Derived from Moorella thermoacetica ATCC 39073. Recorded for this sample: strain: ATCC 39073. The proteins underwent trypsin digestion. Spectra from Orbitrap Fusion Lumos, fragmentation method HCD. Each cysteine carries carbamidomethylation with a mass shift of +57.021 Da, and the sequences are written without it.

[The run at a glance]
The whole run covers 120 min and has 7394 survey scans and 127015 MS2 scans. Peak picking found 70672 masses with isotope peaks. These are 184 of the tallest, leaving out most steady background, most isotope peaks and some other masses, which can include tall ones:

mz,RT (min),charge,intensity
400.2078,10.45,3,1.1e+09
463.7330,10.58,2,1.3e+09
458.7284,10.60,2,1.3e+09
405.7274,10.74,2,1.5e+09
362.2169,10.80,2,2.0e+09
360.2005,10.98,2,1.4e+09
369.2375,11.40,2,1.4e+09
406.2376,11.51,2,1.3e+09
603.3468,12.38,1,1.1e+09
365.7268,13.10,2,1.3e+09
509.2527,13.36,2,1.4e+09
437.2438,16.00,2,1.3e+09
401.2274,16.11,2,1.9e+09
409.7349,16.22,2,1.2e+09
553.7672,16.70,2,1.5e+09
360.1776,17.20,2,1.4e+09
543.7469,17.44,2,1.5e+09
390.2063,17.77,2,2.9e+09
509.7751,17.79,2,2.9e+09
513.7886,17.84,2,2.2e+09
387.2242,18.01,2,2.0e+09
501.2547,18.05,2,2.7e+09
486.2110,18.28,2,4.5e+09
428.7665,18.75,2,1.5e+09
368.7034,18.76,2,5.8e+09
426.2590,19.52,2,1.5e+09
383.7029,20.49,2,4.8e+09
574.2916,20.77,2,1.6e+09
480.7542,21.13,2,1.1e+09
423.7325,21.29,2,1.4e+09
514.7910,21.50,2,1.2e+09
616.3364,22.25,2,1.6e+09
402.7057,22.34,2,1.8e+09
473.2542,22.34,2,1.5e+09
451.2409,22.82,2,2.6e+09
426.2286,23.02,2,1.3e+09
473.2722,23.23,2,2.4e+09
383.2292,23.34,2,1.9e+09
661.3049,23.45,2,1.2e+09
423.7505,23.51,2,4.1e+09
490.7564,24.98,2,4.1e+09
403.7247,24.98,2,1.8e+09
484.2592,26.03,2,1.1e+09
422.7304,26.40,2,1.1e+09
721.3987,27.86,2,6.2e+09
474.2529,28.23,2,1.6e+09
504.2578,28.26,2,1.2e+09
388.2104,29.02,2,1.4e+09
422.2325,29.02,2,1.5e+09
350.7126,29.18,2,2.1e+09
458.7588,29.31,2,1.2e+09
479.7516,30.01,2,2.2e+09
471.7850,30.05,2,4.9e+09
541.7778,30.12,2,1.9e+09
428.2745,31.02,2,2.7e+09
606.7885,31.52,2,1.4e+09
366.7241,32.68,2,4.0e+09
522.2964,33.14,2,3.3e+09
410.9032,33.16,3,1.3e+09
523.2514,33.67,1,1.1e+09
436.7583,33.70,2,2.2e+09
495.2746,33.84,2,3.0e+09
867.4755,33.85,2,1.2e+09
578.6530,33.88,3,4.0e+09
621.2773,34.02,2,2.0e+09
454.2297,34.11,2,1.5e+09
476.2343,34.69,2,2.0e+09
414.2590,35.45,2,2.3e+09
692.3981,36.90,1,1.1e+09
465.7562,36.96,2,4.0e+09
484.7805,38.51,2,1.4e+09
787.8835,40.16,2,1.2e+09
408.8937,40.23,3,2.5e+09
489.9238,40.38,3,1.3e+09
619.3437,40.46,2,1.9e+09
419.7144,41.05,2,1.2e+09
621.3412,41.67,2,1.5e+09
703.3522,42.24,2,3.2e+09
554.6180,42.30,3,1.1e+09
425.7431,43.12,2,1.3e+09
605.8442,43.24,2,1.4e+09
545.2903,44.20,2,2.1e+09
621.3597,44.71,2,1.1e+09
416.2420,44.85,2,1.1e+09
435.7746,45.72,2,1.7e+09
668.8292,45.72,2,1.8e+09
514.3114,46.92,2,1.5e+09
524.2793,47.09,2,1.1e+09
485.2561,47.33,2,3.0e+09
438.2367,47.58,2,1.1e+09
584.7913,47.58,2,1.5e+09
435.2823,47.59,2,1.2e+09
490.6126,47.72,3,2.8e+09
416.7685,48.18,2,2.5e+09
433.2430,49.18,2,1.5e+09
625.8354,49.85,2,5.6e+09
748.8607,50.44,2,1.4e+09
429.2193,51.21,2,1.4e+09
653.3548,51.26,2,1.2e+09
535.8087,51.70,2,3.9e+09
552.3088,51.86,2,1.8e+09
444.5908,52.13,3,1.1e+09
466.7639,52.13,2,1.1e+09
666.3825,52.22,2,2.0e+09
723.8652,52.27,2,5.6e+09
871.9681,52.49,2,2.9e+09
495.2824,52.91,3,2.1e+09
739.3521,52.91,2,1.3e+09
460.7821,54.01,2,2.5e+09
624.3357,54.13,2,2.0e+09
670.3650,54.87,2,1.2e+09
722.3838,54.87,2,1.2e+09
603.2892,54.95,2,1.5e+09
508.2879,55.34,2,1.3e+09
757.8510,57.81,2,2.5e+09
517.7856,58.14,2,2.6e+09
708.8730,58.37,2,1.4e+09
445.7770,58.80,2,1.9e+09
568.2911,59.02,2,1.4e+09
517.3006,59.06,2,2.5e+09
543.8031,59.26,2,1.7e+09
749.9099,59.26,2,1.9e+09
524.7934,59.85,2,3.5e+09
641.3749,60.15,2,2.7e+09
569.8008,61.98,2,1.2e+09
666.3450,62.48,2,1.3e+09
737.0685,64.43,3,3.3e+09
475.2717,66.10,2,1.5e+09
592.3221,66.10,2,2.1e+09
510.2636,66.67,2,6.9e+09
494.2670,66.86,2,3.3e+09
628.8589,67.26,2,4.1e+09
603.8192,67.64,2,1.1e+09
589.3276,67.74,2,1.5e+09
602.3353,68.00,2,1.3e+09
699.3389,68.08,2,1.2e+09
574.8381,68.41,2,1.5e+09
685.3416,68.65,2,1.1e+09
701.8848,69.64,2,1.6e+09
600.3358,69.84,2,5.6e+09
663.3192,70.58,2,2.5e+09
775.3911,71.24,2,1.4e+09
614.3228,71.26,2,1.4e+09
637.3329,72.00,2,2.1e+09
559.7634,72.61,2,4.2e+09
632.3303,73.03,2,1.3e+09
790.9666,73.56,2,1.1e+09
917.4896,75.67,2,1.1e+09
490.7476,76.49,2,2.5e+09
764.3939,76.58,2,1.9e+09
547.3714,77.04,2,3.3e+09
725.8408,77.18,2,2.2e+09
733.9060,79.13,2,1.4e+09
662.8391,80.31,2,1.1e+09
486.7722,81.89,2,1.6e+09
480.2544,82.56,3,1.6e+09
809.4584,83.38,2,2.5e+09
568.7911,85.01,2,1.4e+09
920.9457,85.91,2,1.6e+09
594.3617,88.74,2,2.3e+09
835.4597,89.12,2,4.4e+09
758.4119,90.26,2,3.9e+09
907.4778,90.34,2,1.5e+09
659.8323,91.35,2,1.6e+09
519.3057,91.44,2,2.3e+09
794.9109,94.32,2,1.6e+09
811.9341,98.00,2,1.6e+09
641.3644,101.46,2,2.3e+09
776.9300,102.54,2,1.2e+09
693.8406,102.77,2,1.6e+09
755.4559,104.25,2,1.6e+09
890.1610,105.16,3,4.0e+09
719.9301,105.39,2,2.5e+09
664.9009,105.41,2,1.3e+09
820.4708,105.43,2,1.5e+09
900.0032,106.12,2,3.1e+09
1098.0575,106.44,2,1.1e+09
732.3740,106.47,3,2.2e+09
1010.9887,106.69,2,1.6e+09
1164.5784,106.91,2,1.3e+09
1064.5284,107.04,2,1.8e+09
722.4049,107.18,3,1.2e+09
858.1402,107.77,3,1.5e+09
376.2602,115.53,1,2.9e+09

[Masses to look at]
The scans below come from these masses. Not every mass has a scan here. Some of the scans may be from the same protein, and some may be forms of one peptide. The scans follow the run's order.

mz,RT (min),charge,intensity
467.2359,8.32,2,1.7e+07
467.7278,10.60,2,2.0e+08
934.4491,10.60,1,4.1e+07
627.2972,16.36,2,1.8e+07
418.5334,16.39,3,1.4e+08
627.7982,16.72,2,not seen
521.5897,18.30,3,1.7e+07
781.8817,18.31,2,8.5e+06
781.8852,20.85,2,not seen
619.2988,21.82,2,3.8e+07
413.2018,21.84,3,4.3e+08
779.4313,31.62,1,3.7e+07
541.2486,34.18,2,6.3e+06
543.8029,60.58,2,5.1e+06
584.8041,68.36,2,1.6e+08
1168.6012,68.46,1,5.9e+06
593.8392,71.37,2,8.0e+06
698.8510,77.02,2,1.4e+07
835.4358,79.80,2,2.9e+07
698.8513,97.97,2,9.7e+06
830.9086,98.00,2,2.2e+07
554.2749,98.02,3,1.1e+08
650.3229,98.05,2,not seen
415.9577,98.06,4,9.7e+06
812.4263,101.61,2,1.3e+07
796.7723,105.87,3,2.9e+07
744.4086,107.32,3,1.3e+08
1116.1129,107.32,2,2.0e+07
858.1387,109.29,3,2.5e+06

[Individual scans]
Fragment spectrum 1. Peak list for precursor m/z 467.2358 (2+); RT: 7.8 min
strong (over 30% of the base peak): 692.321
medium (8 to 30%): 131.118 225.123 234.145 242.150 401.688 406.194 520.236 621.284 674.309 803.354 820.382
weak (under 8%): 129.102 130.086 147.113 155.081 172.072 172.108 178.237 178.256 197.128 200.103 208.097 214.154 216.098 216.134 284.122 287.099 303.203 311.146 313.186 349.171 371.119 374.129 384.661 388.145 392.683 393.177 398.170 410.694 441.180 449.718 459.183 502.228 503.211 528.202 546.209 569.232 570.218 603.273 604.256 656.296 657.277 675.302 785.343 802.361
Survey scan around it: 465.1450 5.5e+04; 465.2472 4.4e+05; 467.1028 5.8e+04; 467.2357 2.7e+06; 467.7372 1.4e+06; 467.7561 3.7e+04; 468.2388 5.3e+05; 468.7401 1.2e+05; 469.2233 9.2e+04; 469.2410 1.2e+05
Identified fragments: y1 +K (147.113), y2 +S (234.145), y3 +D (349.171), y4 +G (406.194), y5 +N (520.236), y6 +T (621.284), y6²⁺ (311.146), y7 +A (692.321), y8 +Q (820.382), y8²⁺ (410.694), b2 +LQ (242.150), b3 +A (313.186), y1-H2O (129.102), y1-NH3 (130.086), y2-H2O (216.134), y5-H2O (502.228), y5-NH3 (503.211), y6-H2O (603.273), y6-NH3 (604.256), y7-H2O (674.309), y8-NH3 (803.354), y8-H2O²⁺ (401.688), b2-NH3 (225.123), a2 (214.154), int. NG (172.072), int. QA-CO (172.108), int. QA (200.103), int. TN (216.098), int. NGD (287.099), int. NGDS (374.129), int. TNGD (388.145)
Putative peptide: LQATNGDSK
Confidence: 99%

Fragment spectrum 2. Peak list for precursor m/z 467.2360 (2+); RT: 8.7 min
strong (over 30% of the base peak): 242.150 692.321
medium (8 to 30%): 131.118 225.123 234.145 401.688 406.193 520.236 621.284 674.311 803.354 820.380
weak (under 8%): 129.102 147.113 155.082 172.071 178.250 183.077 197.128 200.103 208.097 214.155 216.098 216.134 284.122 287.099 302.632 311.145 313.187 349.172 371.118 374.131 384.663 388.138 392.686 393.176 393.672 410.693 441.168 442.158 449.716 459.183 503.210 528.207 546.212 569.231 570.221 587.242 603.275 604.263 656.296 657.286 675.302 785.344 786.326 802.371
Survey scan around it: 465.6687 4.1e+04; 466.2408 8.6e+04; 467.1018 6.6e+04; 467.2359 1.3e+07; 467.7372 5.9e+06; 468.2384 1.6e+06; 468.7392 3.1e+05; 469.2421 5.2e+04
The same precursor as scan 1. Shared peaks include scan 1's y3, y4, y5, y6, y6²⁺, y7, y8 and y8²⁺.
Identified fragments: y1 +K (147.113), y2 +S (234.145), y3 +D (349.172), y4 +G (406.193), y5 +N (520.236), y6 +T (621.284), y6²⁺ (311.145), y7 +A (692.321), y8 +Q (820.380), y8²⁺ (410.693), b2 +LQ (242.150), b3 +A (313.187), y1-H2O (129.102), y2-H2O (216.134), y5-NH3 (503.210), y6-H2O (603.275), y6-NH3 (604.263), y6-NH3²⁺ (302.632), y7-H2O (674.311), y8-H2O (802.371), y8-NH3 (803.354), y8-H2O²⁺ (401.688), b2-NH3 (225.123), a2 (214.155), int. NG (172.071), int. QA (200.103), int. TN (216.098), int. NGD (287.099), int. NGDS (374.131)
Putative peptide: LQATNGDSK
Confidence: 99%

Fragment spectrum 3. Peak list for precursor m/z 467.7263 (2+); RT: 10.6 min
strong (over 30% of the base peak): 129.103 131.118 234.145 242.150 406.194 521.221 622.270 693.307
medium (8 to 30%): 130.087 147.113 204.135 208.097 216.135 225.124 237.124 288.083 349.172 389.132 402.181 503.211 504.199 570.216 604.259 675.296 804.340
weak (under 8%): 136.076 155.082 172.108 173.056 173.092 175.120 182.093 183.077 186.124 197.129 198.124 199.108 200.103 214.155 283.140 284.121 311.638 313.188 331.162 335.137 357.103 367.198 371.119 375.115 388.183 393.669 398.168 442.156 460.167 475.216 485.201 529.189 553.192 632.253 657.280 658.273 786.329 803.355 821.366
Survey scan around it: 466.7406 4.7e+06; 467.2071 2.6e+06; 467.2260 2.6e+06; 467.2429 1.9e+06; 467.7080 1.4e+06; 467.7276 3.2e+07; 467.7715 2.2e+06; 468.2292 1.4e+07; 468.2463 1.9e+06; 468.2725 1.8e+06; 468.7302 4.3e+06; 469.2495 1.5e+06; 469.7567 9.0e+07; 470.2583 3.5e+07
Relative to scan 2, the neutral mass is about 0.98 Da heavier. Recurring here: scan 2's b2, b3, y1, y2, y3 and y4. Shifted by that mass, divided by the ion's charge: scan 2's y5 to 521.221, y6 to 622.270, y6²⁺ to 311.638, y7 to 693.307, y8 to 821.366.
Identified fragments: y1 +K (147.113), y2 +S (234.145), y3 +D (349.172), y4 +G (406.194), y5 +N(deam) (521.221), y6 +T (622.270), y6²⁺ (311.638), y7 +A (693.307), y8 +Q (821.366), b2 +LQ (242.150), b3 +A (313.188), y1-H2O (129.103), y1-NH3 (130.087), y2-H2O (216.135), y3-H2O (331.162), y4-H2O (388.183), y5-H2O (503.211), y5-NH3 (504.199), y6-H2O (604.259), y7-H2O (675.296), y8-H2O (803.355), y8-NH3 (804.340), y8-H2O²⁺ (402.181), b2-NH3 (225.124), a2 (214.155), int. AT-H2O (155.082), int. QA-CO (172.108), int. N(deam)G (173.056), int. AT (173.092), int. QA (200.103), int. N(deam)GD (288.083), int. N(deam)GDS (375.115), int. TN(deam)GD (389.132)
Putative peptide: LQATN(deam)GDSK
Confidence: 99%

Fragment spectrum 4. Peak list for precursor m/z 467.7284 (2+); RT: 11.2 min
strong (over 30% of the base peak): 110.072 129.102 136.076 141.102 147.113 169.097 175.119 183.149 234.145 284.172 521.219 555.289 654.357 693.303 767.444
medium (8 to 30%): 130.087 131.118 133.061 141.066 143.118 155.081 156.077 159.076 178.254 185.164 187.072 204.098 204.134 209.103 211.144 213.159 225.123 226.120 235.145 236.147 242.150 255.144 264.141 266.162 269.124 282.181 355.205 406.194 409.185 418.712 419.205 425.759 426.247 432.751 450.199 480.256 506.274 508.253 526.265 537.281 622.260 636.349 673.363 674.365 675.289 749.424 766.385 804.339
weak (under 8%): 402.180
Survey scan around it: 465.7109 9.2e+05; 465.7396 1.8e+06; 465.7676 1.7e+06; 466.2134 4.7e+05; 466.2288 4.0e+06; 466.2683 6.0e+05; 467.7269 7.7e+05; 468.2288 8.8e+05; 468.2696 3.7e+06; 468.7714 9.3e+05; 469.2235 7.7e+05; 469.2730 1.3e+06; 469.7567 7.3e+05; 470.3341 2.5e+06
Same precursor as scan 3. Recurring here: scan 3's b2, y1, y2, y4, y5 and y7.
Identified fragments: y1 +K (147.113), y2 +S (234.145), y4 +GD (406.194), y5 +N(deam) (521.219), y7 +AT (693.303), b2 +LQ (242.150), y1-H2O (129.102), y1-NH3 (130.087), y7-H2O (675.289), y8-NH3 (804.339), y8-H2O²⁺ (402.180), b2-NH3 (225.123)
Putative peptide: LQATN(deam)GDSK
Confidence: 99%

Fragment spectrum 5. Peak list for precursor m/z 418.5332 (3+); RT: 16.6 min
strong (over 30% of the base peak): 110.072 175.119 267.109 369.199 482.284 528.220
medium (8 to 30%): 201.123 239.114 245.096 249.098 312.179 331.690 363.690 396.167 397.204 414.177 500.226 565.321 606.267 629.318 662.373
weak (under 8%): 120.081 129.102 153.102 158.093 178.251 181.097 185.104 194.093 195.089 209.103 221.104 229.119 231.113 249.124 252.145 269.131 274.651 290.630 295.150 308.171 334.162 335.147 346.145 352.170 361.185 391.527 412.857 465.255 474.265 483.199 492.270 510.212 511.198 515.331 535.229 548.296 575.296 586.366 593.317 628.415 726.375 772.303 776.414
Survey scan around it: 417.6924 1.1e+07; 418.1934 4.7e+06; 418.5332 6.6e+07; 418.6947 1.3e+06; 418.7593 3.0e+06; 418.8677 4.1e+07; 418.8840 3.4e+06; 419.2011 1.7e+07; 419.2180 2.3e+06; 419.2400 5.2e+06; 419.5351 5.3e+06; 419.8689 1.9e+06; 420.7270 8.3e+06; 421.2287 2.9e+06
Identified fragments: y1 +R (175.119), y2 +H (312.179), y3 +G (369.199), y3²⁺ (185.104), y4 +L (482.284), y5 +M(ox) (629.318), y6 +P (726.375), y6²⁺ (363.690), b2 +HE (267.109), b3 +F (414.177), b4 +N (528.220), b6 +PM(ox) (772.303), y1-NH3 (158.093), y2-NH3 (295.150), y3-NH3 (352.170), y4-NH3 (465.255), y5-CH4SO (565.321), y6-CH4SO (662.373), y6-CH4SO²⁺ (331.690), y7-CH4SO (776.414), b2-H2O (249.098), b3-H2O (396.167), b4-H2O (510.212), b4-NH3 (511.198), a2 (239.114), a4 (500.226), parent-NH3³⁺ (412.857), int. GH (195.089), int. PM(ox) (245.096), int. LGH (308.171), immonium H (110.072), immonium F (120.081)
Putative peptide: HEFNPM(ox)LGHR
Confidence: 99%

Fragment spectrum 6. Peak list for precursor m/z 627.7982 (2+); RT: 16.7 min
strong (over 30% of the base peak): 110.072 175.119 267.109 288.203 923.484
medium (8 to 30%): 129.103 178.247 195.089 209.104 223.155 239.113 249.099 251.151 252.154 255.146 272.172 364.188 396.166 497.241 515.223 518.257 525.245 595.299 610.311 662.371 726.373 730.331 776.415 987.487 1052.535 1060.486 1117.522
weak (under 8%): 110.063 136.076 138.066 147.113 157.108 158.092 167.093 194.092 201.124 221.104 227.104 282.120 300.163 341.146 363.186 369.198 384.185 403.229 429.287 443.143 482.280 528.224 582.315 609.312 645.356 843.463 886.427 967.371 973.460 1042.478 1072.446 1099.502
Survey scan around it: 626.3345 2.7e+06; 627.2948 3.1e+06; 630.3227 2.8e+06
Identified fragments: y1 +R (175.119), y3 +GH (369.198), y4 +L (482.280), y6 +PM(ox) (726.373), y8 +FN (987.487), b2 +HE (267.109), b4 +FN (528.224), y1-H2O (157.108), y1-NH3 (158.092), y6-CH4SO (662.371), y7-CH4SO (776.415), y8-CH4SO (923.484), y9-CH4SO (1052.535), y9-NH3 (1099.502), b2-H2O (249.099), b3-H2O (396.166), a2 (239.113), parent-CH4SO²⁺ (595.299), immonium H (110.072)
Putative peptide: HEFNPM(ox)LGHR at M+1
Confidence: 99%

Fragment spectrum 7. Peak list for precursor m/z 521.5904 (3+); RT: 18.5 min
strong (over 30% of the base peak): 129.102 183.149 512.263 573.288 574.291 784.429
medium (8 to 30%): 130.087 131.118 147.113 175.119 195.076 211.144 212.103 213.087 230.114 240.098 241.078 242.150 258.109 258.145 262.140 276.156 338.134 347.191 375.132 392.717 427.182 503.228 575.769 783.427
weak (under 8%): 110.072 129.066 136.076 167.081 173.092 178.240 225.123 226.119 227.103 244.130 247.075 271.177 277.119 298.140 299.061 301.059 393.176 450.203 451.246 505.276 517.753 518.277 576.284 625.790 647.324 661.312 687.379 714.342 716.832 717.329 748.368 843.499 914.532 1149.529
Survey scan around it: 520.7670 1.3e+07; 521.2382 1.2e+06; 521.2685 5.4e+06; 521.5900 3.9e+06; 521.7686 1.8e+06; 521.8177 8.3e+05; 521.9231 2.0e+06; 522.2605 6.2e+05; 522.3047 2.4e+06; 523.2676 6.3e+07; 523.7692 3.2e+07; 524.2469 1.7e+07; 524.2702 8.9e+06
Relative to scan 4, this peptide measures about 628.31 Da heavier. Shared peaks include scan 4's b2 and y1. Shifted by that mass: scan 4's y5 to 1149.529 (y10 here).
Identified fragments: y1 +K (147.113), y2 +E (276.156), y4 +LE (518.277), y5 +E (647.324), y9²⁺ (517.753), y10 +N(deam) (1149.529), y11²⁺ +T (625.790), y12²⁺ +A (661.312), b2 +LQ (242.150), y1-H2O (129.102), y1-NH3 (130.087), y2-H2O (258.145), y13-NH3²⁺ (716.832), b2-NH3 (225.123), y13-NH3²⁺ 13C (717.329)
Putative peptide: LQATN(deam)GDSKELEEK
Confidence: 90%

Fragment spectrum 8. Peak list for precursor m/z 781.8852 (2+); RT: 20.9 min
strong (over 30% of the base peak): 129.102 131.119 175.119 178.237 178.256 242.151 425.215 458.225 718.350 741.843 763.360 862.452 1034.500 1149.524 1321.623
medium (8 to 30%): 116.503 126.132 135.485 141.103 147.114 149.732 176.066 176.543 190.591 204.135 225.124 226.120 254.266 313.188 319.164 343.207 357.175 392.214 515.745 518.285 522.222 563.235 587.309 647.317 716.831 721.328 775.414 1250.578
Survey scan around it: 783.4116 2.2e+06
Same neutral mass as scan 7, at another charge, but 2 min later. Recurring here: scan 7's b2, y1, y4, y5 and y10.
Identified fragments: y1 +K (147.114), y4 +LEE (518.285), y5 +E (647.317), y6 +K (775.414), y7 +S (862.452), y9 +GD (1034.500), y10 +N(deam) (1149.524), y11 +T (1250.578), y12 +A (1321.623), b2 +LQ (242.151), b3 +A (313.188), y1-H2O (129.102), y13-NH3²⁺ (716.831), b2-NH3 (225.124)
Putative peptide: LQATN(deam)GDSKELEEK
Confidence: 99%

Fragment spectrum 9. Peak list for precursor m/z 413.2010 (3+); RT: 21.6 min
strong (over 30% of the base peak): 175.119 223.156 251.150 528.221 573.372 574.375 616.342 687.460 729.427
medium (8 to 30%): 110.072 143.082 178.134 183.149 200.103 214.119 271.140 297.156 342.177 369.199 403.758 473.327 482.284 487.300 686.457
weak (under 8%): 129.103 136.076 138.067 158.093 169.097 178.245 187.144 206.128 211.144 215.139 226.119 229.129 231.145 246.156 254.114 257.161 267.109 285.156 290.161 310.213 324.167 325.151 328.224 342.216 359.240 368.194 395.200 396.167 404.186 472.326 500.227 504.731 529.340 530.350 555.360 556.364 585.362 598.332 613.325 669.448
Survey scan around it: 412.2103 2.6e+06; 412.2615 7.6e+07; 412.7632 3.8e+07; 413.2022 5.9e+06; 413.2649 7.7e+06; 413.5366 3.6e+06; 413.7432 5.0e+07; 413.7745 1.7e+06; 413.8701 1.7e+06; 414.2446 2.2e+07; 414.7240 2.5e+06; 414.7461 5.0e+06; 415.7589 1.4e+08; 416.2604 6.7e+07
Relative to scan 5, the neutral mass is about 16.00 Da lighter. Shared peaks include that scan's b2, b4, y1, y3 and y4. Moved by the same mass: scan 5's y5 to 613.325.
Identified fragments: y1 +R (175.119), y3 +GH (369.199), y4 +L (482.284), y5 +M (613.325), b2 +HE (267.109), b4 +FN (528.221), y1-NH3 (158.093), b3-H2O (396.167), a4 (500.227), immonium H (110.072)
Putative peptide: HEFNPMLGHR
Confidence: 99%
Further peaks fit a co-eluting peptide: HLTLIAR (2+, m/z 412.26): y2 (246.156), b2 (251.150), y3 (359.240), y4 (472.326), y5 (573.372), y6 (686.457)

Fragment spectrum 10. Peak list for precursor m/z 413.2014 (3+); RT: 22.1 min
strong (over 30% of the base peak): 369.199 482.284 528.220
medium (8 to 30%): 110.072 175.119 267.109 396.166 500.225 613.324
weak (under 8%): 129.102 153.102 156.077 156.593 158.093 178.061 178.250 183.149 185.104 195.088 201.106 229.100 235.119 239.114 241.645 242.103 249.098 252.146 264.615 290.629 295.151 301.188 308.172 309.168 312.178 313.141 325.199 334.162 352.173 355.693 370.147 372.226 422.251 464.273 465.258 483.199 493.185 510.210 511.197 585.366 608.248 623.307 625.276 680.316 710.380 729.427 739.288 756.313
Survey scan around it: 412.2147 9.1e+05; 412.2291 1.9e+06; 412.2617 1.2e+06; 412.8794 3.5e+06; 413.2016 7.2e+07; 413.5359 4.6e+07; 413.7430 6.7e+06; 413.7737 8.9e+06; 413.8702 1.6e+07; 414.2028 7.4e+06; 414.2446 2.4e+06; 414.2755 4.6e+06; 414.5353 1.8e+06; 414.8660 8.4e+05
The same precursor as scan 9 and at about the same time. Shared peaks include scan 9's b2, b4, y1, y3, y4 and y5.
Identified fragments: y1 +R (175.119), y2 +H (312.178), y2²⁺ (156.593), y3 +G (369.199), y3²⁺ (185.104), y4 +L (482.284), y4²⁺ (241.645), y5 +M (613.324), y6 +P (710.380), y6²⁺ (355.693), b2 +HE (267.109), b4 +FN (528.220), b4²⁺ (264.615), b5 +P (625.276), b5²⁺ (313.141), b6 +M (756.313), y1-NH3 (158.093), y2-NH3 (295.151), y3-NH3 (352.173), y4-H2O (464.273), y4-NH3 (465.258), b2-H2O (249.098), b3-H2O (396.166), b4-H2O (510.210), b4-NH3 (511.197), b5-NH3 (608.248), b6-NH3 (739.288), b6-NH3²⁺ (370.147), a2 (239.114), a4 (500.225), int. GH (195.088), int. PM-CO (201.106), int. PM (229.100), int. LGH (308.172), immonium H (110.072)
Putative peptide: HEFNPMLGHR
Confidence: 99%

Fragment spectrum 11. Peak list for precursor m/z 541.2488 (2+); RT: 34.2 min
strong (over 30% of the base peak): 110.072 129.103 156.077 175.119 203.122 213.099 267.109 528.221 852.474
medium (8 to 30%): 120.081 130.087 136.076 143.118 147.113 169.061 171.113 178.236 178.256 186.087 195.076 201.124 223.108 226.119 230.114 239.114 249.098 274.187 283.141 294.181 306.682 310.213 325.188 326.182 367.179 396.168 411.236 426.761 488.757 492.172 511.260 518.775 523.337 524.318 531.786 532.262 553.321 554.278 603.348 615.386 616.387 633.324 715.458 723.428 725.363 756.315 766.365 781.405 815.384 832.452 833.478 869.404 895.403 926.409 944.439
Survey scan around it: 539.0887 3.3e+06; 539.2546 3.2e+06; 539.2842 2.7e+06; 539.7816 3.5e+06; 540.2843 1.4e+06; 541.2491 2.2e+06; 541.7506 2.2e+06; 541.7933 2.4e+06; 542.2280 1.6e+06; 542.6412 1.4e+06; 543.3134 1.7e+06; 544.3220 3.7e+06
Compared with scan 9, this peptide measures about 156.10 Da lighter. Shared peaks include scan 9's b2 and b4. Shifted by that mass: scan 9's y3 to 213.099 (y2 here), y4 to 326.182 (y3 here).
Identified fragments: y1 +H (156.077), y2 +G (213.099), y3 +L (326.182), y5 +PM (554.278), y7 +FN (815.384), y8 +E (944.439), b2 +HE (267.109), b4 +FN (528.221), b6 +PM (756.315), b7 +L (869.404), b8 +G (926.409), b2-H2O (249.098), b3-H2O (396.168), a2 (239.114), immonium H (110.072), immonium F (120.081)
Putative peptide: HEFNPMLGH
Confidence: 99%

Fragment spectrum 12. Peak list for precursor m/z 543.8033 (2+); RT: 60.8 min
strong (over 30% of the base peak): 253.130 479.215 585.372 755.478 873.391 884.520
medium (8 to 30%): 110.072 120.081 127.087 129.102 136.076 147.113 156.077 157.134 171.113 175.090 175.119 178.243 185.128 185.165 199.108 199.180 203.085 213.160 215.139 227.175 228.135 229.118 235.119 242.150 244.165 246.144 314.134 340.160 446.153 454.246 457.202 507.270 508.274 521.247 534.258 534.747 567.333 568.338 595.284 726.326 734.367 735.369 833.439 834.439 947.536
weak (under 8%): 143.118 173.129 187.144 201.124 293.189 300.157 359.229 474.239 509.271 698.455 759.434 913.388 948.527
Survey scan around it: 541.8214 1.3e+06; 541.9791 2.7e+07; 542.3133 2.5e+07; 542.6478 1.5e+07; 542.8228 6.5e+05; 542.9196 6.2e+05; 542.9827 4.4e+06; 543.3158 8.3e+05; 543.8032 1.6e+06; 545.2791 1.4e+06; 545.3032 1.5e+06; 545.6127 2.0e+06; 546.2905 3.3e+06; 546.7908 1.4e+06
Identified fragments: y1 +R (175.119), y5 (585.372), y5²⁺ (293.189), y6 +L (698.455), y7 +G (755.478), y8 +E (884.520), b2 +AM (203.085), a2 (175.090), int. EGL (300.157)
Putative peptide: AMEGLPVTIR
Confidence: 99%

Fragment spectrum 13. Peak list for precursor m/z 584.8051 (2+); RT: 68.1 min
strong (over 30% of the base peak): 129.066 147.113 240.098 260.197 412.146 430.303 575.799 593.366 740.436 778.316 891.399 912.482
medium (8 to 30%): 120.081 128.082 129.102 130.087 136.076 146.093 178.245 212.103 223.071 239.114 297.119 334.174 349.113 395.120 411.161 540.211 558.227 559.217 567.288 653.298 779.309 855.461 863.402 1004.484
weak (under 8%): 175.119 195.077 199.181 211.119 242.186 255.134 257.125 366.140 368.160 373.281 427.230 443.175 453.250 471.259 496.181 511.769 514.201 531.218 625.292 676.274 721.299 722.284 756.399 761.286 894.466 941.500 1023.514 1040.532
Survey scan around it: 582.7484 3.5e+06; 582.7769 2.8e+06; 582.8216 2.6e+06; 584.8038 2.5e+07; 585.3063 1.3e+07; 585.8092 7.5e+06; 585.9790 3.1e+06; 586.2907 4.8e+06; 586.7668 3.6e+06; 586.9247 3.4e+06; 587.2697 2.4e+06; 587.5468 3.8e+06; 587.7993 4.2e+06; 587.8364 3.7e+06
Identified fragments: y1 +K (147.113), y2 +L (260.197), y3 +I (373.281), y4 +G (430.303), y5 +Y (593.366), y6 +F (740.436), y7 +D (855.461), y8 +G (912.482), y9 +Q (1040.532), b2 +QQ (257.125), y1-H2O (129.102), y1-NH3 (130.087), y2-H2O (242.186), y8-H2O (894.466), y9-NH3 (1023.514), y9-H2O²⁺ (511.769), b2-H2O (239.114), b2-NH3 (240.098), b3-NH3 (297.119), b4-H2O (411.161), b4-NH3 (412.146), b5-H2O (558.227), b5-NH3 (559.217), b6-H2O (721.299), b6-NH3 (722.284), b7-H2O (778.316), b8-H2O (891.399), b9-H2O (1004.484), parent-H2O²⁺ (575.799), int. YGI (334.174), int. FYG (368.160), immonium F (120.081), immonium Y (136.076)
Putative peptide: QQGDFYGILK
Confidence: 99%

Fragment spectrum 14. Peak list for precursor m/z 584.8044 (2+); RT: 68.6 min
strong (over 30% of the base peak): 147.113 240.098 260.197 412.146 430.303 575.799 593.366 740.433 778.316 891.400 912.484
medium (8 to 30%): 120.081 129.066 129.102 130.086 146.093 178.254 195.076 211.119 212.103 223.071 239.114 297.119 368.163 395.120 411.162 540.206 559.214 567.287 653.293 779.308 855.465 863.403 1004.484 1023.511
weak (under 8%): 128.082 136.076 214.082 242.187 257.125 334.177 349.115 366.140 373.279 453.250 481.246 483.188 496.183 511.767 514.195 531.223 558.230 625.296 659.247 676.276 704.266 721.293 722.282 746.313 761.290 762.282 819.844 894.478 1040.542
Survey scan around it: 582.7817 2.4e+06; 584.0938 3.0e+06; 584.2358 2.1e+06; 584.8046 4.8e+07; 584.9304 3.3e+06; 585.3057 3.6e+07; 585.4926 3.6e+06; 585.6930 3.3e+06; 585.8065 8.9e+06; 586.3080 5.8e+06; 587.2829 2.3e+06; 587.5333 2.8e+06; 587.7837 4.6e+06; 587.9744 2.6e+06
Same precursor as scan 13 and at about the same time. Recurring here: that scan's y2, y3, y4, y5, y6, y7, y8 and y9.
Identified fragments: y1 +K (147.113), y2 +L (260.197), y3 +I (373.279), y4 +G (430.303), y5 +Y (593.366), y6 +F (740.433), y7 +D (855.465), y8 +G (912.484), y9 +Q (1040.542), b2 +QQ (257.125), y1-H2O (129.102), y1-NH3 (130.086), y2-H2O (242.187), y8-H2O (894.478), y9-NH3 (1023.511), y9-H2O²⁺ (511.767), b2-H2O (239.114), b2-NH3 (240.098), b3-NH3 (297.119), b4-H2O (411.162), b4-NH3 (412.146), b5-H2O (558.230), b5-NH3 (559.214), b6-H2O (721.293), b6-NH3 (722.282), b7-H2O (778.316), b7-NH3 (779.308), b8-H2O (891.400), b9-H2O (1004.484), parent-H2O²⁺ (575.799), int. YGI (334.177), int. FYG (368.163), int. FYGI (481.246), int. GDFY (483.188), immonium F (120.081), immonium Y (136.076)
Putative peptide: QQGDFYGILK
Confidence: 99%

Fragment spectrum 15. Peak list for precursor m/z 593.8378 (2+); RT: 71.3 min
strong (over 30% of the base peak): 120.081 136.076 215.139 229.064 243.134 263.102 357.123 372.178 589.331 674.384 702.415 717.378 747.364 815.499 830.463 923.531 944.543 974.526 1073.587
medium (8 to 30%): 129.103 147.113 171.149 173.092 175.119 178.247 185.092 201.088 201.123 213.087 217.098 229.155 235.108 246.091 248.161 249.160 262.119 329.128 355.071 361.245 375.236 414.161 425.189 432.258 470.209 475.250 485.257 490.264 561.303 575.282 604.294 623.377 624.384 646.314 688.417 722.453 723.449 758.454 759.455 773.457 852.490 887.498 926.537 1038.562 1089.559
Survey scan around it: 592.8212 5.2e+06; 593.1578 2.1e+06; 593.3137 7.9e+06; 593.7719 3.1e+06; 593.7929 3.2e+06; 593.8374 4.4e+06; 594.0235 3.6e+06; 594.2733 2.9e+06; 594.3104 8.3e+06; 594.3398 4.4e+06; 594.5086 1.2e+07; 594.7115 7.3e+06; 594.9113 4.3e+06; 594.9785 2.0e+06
Identified fragments: y1 +R (175.119), y3 +VT (375.236), y4 +D (490.264), y5 +V (589.331), y6 +L (702.415), y7 +L (815.499), y8 +E (944.543), y9 +E (1073.587), b2 +IE (243.134), b3 +E (372.178), b4 +L (485.257), y8-H2O (926.537), a2 (215.139)
Putative peptide: IEELLVDVTR
Confidence: 99%

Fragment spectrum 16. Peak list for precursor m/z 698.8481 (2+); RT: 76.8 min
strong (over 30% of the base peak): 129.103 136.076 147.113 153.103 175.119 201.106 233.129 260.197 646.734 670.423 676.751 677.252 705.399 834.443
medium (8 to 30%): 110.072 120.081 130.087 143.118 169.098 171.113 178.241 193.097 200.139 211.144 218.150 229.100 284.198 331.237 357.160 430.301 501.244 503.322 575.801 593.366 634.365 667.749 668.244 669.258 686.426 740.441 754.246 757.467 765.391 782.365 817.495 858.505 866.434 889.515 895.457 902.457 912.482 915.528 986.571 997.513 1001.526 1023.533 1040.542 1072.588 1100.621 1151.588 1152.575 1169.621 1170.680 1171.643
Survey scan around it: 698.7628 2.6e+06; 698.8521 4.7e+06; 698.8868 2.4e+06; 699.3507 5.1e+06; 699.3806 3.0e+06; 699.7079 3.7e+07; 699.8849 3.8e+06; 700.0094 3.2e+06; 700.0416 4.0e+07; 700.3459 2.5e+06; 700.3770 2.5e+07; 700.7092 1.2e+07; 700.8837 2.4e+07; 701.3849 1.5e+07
Relative to scan 13, this peptide measures about 228.09 Da heavier. The peaks in common include that scan's y1, y2, y4, y5, y6, y8 and y9.
Identified fragments: y1 +K (147.113), y2 +L (260.197), y4 +GI (430.301), y5 +Y (593.366), y6 +F (740.441), y8 +GD (912.482), y9 +Q (1040.542), b2 +PM (229.100), b3 +Q (357.160), y1-H2O (129.103), y1-NH3 (130.087), y8-NH3 (895.457), y10-H2O²⁺ (575.801), a2 (201.106), int. GIL (284.198), immonium F (120.081), immonium Y (136.076)
Putative peptide: PMQQGDFYGILK
Confidence: 99%

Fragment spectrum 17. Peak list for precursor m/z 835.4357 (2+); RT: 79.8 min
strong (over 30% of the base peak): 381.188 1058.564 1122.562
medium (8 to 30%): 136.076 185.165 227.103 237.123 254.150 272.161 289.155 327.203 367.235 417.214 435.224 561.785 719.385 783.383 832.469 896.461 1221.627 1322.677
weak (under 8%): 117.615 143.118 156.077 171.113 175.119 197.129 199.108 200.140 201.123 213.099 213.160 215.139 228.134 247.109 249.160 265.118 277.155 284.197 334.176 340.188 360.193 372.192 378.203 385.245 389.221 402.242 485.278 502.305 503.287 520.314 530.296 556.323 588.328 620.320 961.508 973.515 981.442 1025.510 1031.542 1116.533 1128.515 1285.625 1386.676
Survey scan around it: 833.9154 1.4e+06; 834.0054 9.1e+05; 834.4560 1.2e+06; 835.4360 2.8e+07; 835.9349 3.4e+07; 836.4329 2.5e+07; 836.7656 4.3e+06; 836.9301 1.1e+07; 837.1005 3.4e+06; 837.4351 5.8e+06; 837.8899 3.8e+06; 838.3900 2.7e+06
Identified fragments: y1 +R (175.119), y3 +QV (402.242), y5 +AM(ox) (620.320), y6 +Y (783.383), y7 +I (896.461), y8 +E (1025.510), y9 +P (1122.562), y9²⁺ (561.785), y10 +Y (1285.625), y11 +T (1386.676), b2 +LG (171.113), b3 +I (284.197), b4 +T (385.245), y5-CH4SO (556.323), y6-CH4SO (719.385), y7-CH4SO (832.469), y8-CH4SO (961.508), y9-CH4SO (1058.564), y10-CH4SO (1221.627), y11-CH4SO (1322.677), b4-H2O (367.235), b5-H2O (530.296), a2 (143.118), int. GIT-H2O (254.150), int. GIT (272.161), int. PEI (340.188), int. ITY-H2O (360.193), int. ITY (378.203), int. GITY (435.224), immonium Y (136.076)
Putative peptide: LGITYPEIYAM(ox)QVR
Confidence: 99%

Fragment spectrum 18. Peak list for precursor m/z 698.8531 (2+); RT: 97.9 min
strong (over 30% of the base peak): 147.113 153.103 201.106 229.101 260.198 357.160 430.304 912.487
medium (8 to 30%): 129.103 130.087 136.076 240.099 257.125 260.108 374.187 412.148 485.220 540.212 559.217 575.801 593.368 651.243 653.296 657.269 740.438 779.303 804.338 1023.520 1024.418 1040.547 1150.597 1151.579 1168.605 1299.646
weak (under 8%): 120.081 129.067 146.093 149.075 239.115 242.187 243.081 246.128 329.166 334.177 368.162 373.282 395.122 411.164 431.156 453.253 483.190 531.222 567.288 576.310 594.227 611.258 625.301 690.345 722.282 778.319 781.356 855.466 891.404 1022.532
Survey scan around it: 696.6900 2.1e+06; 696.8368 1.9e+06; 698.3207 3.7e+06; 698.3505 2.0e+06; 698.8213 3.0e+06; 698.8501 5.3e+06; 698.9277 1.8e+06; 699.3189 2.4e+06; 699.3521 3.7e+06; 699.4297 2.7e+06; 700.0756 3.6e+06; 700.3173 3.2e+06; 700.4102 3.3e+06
Same precursor as scan 16, but 21 min later. The peaks in common include scan 16's b3, y1, y2, y4, y5, y6, y8 and y9.
Identified fragments: y1 +K (147.113), y2 +L (260.198), y3 +I (373.282), y4 +G (430.304), y5 +Y (593.368), y6 +F (740.438), y7 +D (855.466), y8 +G (912.487), y9 +Q (1040.547), y10 +Q (1168.605), y11 +M (1299.646), b2 +PM (229.101), b3 +Q (357.160), b4 +Q (485.220), b6 +GD (657.269), b7 +F (804.338), b9 +YG (1024.418), y1-H2O (129.103), y1-NH3 (130.087), y2-H2O (242.187), y9-H2O (1022.532), y9-NH3 (1023.520), y10-H2O (1150.597), y10-NH3 (1151.579), y10-H2O²⁺ (575.801), a2 (201.106), a3 (329.166), parent-NH3²⁺ (690.345), int. QQ (257.125), int. MQ (260.108), int. YGI (334.177), int. FYG (368.162), int. GDFY (483.190), immonium F (120.081), immonium Y (136.076)
Putative peptide: PMQQGDFYGILK
Confidence: 99%

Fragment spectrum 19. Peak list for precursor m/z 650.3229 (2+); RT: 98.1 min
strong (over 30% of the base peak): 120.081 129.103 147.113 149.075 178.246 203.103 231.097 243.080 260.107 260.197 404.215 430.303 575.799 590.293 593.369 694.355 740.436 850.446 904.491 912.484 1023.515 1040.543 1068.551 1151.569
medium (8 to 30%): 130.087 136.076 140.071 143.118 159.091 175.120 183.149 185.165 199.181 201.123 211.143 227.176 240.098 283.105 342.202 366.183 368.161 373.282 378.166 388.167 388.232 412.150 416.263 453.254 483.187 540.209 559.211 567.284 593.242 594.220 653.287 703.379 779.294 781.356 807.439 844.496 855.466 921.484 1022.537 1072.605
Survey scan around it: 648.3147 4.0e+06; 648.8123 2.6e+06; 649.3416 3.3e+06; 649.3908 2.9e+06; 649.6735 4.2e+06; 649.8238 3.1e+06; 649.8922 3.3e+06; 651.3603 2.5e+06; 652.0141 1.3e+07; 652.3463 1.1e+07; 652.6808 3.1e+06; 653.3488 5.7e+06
Relative to scan 16, this peptide measures about 97.05 Da lighter. Recurring here: that scan's y1, y2, y4, y5, y6, y8 and y9. Moved by the same mass: that scan's b3 to 260.107 (b2 here).
Identified fragments: y1 +K (147.113), y2 +L (260.197), y3 +I (373.282), y4 +G (430.303), y5 +Y (593.369), y6 +F (740.436), y7 +D (855.466), y8 +G (912.484), y9 +Q (1040.543), b2 +MQ (260.107), b3 +Q (388.167), y1-H2O (129.103), y1-NH3 (130.087), y9-H2O (1022.537), y9-NH3 (1023.515), y10-NH3 (1151.569), y10-H2O²⁺ (575.799), b2-NH3 (243.080), int. IL-CO (199.181), int. IL (227.176), int. FYG (368.161), int. GDFY (483.187), immonium F (120.081), immonium Y (136.076)
Putative peptide: MQQGDFYGILK
Confidence: 99%

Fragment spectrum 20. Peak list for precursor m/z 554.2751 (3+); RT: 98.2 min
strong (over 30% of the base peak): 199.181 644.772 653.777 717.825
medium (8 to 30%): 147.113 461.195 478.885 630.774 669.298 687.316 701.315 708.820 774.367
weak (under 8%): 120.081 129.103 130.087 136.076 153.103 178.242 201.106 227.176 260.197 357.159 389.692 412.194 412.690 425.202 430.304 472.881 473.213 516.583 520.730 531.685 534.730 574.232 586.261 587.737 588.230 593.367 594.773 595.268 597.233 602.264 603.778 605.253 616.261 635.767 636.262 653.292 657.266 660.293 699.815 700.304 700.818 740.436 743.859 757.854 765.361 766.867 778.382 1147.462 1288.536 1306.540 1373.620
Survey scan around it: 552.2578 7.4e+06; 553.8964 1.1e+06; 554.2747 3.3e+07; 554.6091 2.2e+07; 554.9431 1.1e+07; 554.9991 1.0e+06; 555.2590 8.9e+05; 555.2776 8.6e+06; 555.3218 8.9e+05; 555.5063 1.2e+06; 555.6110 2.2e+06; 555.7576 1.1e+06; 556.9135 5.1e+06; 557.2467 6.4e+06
Relative to scan 18, this peptide measures about 264.11 Da heavier. Shared peaks include that scan's y1, y2, y4, y5 and y6. Moved by the same mass: scan 18's b9 to 1288.536 (b11 here).
Identified fragments: y1 +K (147.113), y2 +L (260.197), y4 +GI (430.304), y5 +Y (593.367), y6 +F (740.436), y10²⁺ (603.778), y11²⁺ +M (669.298), y12²⁺ +P (717.825), y12³⁺ (478.885), y13²⁺ +L (774.367), y13³⁺ (516.583), b2 +LL (227.176), b11 (1288.536), y1-H2O (129.103), y1-NH3 (130.087), y10-H2O²⁺ (594.773), y10-NH3²⁺ (595.268), y11-H2O²⁺ (660.293), y12-H2O²⁺ (708.820), y13-H2O²⁺ (765.361), a2 (199.181), int. PMQ (357.159), immonium F (120.081), immonium Y (136.076)
Putative peptide: LLPMQQGDFYGILK with a calcium ion in place of two protons (+37.947 Da); the site is not settled
Confidence: 90%

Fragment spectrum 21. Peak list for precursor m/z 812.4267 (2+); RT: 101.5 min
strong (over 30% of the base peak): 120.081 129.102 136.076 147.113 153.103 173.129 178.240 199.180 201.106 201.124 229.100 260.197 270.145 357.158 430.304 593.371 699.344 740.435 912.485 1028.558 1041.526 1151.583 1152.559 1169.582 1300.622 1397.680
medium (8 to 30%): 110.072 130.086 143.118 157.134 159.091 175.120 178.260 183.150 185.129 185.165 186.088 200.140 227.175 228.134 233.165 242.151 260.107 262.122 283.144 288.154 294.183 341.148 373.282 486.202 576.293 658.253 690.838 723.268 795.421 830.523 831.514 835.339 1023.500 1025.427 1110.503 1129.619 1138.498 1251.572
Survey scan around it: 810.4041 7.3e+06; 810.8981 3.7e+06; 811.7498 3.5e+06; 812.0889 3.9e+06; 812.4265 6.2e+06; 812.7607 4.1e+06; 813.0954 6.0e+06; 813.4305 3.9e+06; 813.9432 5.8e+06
Against scan 20, this peptide measures about 36.96 Da lighter. Recurring here: that scan's b2, y1, y2, y4, y5 and y6. Moved by the same mass, divided by the ion's charge: scan 20's b11 to 1251.572, y12²⁺ to 699.344.
Identified fragments: y1 +K (147.113), y2 +L (260.197), y3 +I (373.282), y4 +G (430.304), y5 +Y (593.371), y6 +F (740.435), y8 +GD (912.485), y9 +Q(deam) (1041.526), y10 +Q (1169.582), y11 +M (1300.622), y12 +P (1397.680), y12²⁺ (699.344), b2 +LL (227.175), b11 (1251.572), y1-H2O (129.102), y1-NH3 (130.086), y10-H2O (1151.583), y10-NH3 (1152.559), y10-H2O²⁺ (576.293), a2 (199.180), int. PM-CO (201.106), int. PM (229.100), int. MQ (260.107), int. PMQ (357.158), int. PMQQ(deam) (486.202), int. PMQQ(deam)GD (658.253), immonium F (120.081), immonium Y (136.076)
Putative peptide: LLPMQQ(deam)GDFYGILK
Confidence: 99%

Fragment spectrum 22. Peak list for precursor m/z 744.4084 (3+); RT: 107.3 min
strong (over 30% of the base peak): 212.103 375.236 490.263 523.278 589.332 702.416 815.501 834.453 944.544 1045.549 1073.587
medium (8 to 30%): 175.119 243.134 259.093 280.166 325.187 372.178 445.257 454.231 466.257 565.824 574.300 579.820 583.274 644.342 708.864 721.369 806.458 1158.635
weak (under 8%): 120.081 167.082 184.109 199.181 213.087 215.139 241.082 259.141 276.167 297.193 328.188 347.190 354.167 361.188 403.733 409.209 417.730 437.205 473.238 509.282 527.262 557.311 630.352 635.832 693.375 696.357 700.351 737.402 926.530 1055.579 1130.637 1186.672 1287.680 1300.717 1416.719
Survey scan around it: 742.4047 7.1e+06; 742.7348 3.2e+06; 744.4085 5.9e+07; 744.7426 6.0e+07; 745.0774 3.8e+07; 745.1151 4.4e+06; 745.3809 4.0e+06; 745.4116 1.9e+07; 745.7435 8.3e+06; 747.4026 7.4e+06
Against scan 15, this peptide measures about 1044.54 Da heavier. Shared peaks include scan 15's y1, y3, y4, y5, y6, y7, y8 and y9. Shifted by that mass: that scan's b2 to 1287.680 (b11 here), b3 to 1416.719 (b12 here).
Identified fragments: y1 +R (175.119), y2 +T (276.167), y3 +V (375.236), y4 +D (490.263), y5 +V (589.332), y6 +L (702.416), y7 +L (815.501), y8 +E (944.544), y9 +E (1073.587), y10 +I (1186.672), y11 +N (1300.717), b4 (445.257), b5 +E (574.300), b6 +F (721.369), b6²⁺ (361.188), b7 +L (834.453), b7²⁺ (417.730), b8²⁺ +P (466.257), b9 +N (1045.549), b9²⁺ (523.278), b10 +I (1158.635), b10²⁺ (579.820), b11 +E (1287.680), b11²⁺ (644.342), b12 +E (1416.719), b12²⁺ (708.864), y2-NH3 (259.141), y4-NH3 (473.238), y8-H2O (926.530), y9-H2O (1055.579), b11-NH3²⁺ (635.832), b12-NH3²⁺ (700.351), a6 (693.375), a7 (806.458), a10 (1130.637), int. PN-CO (184.109), int. PN (212.103), int. IE-CO (215.139), int. EE-H2O (241.082), int. IE (243.134), int. EE (259.093), int. LPN (325.187), int. LVD (328.188), int. IEE-H2O (354.167), int. IEE (372.178), int. PNIE (454.231), int. LHEF (527.262), int. PNIEE (583.274), int. PNIEEL (696.357), int. PLHEFL (737.402), immonium F (120.081)
Putative peptide: PPLHEFLPNIEELLVDVTR
Confidence: 99%

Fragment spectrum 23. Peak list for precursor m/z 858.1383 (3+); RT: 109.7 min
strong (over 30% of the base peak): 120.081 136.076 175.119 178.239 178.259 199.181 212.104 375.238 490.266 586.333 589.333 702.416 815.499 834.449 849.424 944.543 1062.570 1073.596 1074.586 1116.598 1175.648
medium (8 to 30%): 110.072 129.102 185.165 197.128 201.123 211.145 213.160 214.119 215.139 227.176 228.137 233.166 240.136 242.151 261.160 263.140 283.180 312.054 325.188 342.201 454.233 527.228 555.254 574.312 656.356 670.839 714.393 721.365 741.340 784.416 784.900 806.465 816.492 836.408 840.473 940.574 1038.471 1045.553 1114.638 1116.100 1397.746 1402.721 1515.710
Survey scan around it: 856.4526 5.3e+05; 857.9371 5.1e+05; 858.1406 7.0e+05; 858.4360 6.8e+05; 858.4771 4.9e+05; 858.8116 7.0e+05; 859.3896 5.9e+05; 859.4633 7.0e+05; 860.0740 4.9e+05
Compared with scan 22, the neutral mass is about 341.19 Da heavier. The peaks in common include that scan's y1, y3, y4, y5, y6, y7, y8 and y9. Moved by the same mass: that scan's b6 to 1062.570 (b9 here), b7 to 1175.648 (b10 here).
Identified fragments: y1 +R (175.119), y3 +VT (375.238), y4 +D (490.266), y5 +V (589.333), y6 +L (702.416), y7 +L (815.499), y8 +E (944.543), y9 +E (1073.596), y12 +PNI (1397.746), y19²⁺ (1116.100), b2 +LL (227.176), b3 +D (342.201), b9 (1062.570), b10 +L (1175.648), a2 (199.181), int. LV-CO (185.165), int. VT (201.123), int. PL (211.145), int. PN (212.104), int. LV (213.160), int. FL-CO (233.166), int. FL (261.160), int. LPN (325.188), int. PNIE (454.233), int. PPLHEF (721.365), immonium H (110.072), immonium F (120.081), y19²⁺ 13C (1116.598)
Putative peptide: LLDPPLHEFLPNIEELLVDVTR
Confidence: 99%

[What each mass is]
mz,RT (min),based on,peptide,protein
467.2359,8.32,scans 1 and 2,LQATNGDSK,"Pyruvate, phosphate dikinase (Q2RKV2)"
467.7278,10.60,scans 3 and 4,LQATN(deam)GDSK,"Pyruvate, phosphate dikinase (Q2RKV2)"
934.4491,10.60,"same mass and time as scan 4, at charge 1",LQATN(deam)GDSK,"Pyruvate, phosphate dikinase (Q2RKV2)"
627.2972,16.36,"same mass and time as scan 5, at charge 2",HEFNPM(ox)LGHR,"Pyruvate, phosphate dikinase (Q2RKV2)"
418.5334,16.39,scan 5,HEFNPM(ox)LGHR,"Pyruvate, phosphate dikinase (Q2RKV2)"
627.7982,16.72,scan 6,HEFNPM(ox)LGHR at M+1,"Pyruvate, phosphate dikinase (Q2RKV2)"
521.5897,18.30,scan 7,LQATN(deam)GDSKELEEK,"Pyruvate, phosphate dikinase (Q2RKV2)"
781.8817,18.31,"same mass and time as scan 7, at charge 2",LQATN(deam)GDSKELEEK,"Pyruvate, phosphate dikinase (Q2RKV2)"
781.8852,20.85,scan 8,LQATN(deam)GDSKELEEK,"Pyruvate, phosphate dikinase (Q2RKV2)"
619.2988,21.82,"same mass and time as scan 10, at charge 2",HEFNPMLGHR,"Pyruvate, phosphate dikinase (Q2RKV2)"
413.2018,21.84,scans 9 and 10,HEFNPMLGHR,"Pyruvate, phosphate dikinase (Q2RKV2)"
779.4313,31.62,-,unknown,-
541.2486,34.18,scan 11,HEFNPMLGH,"Pyruvate, phosphate dikinase (Q2RKV2)"
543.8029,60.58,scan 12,AMEGLPVTIR,"Pyruvate, phosphate dikinase (Q2RKV2)"
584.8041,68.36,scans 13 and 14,QQGDFYGILK,"Pyruvate, phosphate dikinase (Q2RKV2)"
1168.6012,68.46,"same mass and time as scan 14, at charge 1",QQGDFYGILK,"Pyruvate, phosphate dikinase (Q2RKV2)"
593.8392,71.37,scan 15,IEELLVDVTR,"Pyruvate, phosphate dikinase (Q2RKV2)"
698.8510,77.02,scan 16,PMQQGDFYGILK,"Pyruvate, phosphate dikinase (Q2RKV2)"
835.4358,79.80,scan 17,LGITYPEIYAM(ox)QVR,"Pyruvate, phosphate dikinase (Q2RKV2)"
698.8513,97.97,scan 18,PMQQGDFYGILK,"Pyruvate, phosphate dikinase (Q2RKV2)"
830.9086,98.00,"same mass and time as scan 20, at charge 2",LLPMQQGDFYGILK with a calcium ion in place of two protons (+37.947 Da); the site is not settled,"Pyruvate, phosphate dikinase (Q2RKV2)"
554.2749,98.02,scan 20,"LLPMQQGDFYGILK, carrying a calcium ion in place of two protons (+37.947 Da) at an undetermined site","Pyruvate, phosphate dikinase (Q2RKV2)"
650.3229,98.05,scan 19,MQQGDFYGILK,"Pyruvate, phosphate dikinase (Q2RKV2)"
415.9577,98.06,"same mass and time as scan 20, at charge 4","LLPMQQGDFYGILK plus a calcium ion in place of two protons (+37.947 Da), site not determined","Pyruvate, phosphate dikinase (Q2RKV2)"
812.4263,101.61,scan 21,LLPMQQ(deam)GDFYGILK,"Pyruvate, phosphate dikinase (Q2RKV2)"
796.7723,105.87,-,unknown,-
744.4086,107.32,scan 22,PPLHEFLPNIEELLVDVTR,"Pyruvate, phosphate dikinase (Q2RKV2)"
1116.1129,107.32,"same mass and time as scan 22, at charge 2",PPLHEFLPNIEELLVDVTR,"Pyruvate, phosphate dikinase (Q2RKV2)"
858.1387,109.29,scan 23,LLDPPLHEFLPNIEELLVDVTR,"Pyruvate, phosphate dikinase (Q2RKV2)"

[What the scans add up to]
- Scans 1, 2, 3, 4, 5, 6, 7, 8, 9, 10, 11, 12, 13, 14, 15, 16, 17, 18, 19, 20, 21, 22 and 23: 13 peptides of Pyruvate, phosphate dikinase (Moth_0607, Q2RKV2). These scans cover residues 593-652, 663-672 and 676-689 of its 884 residues.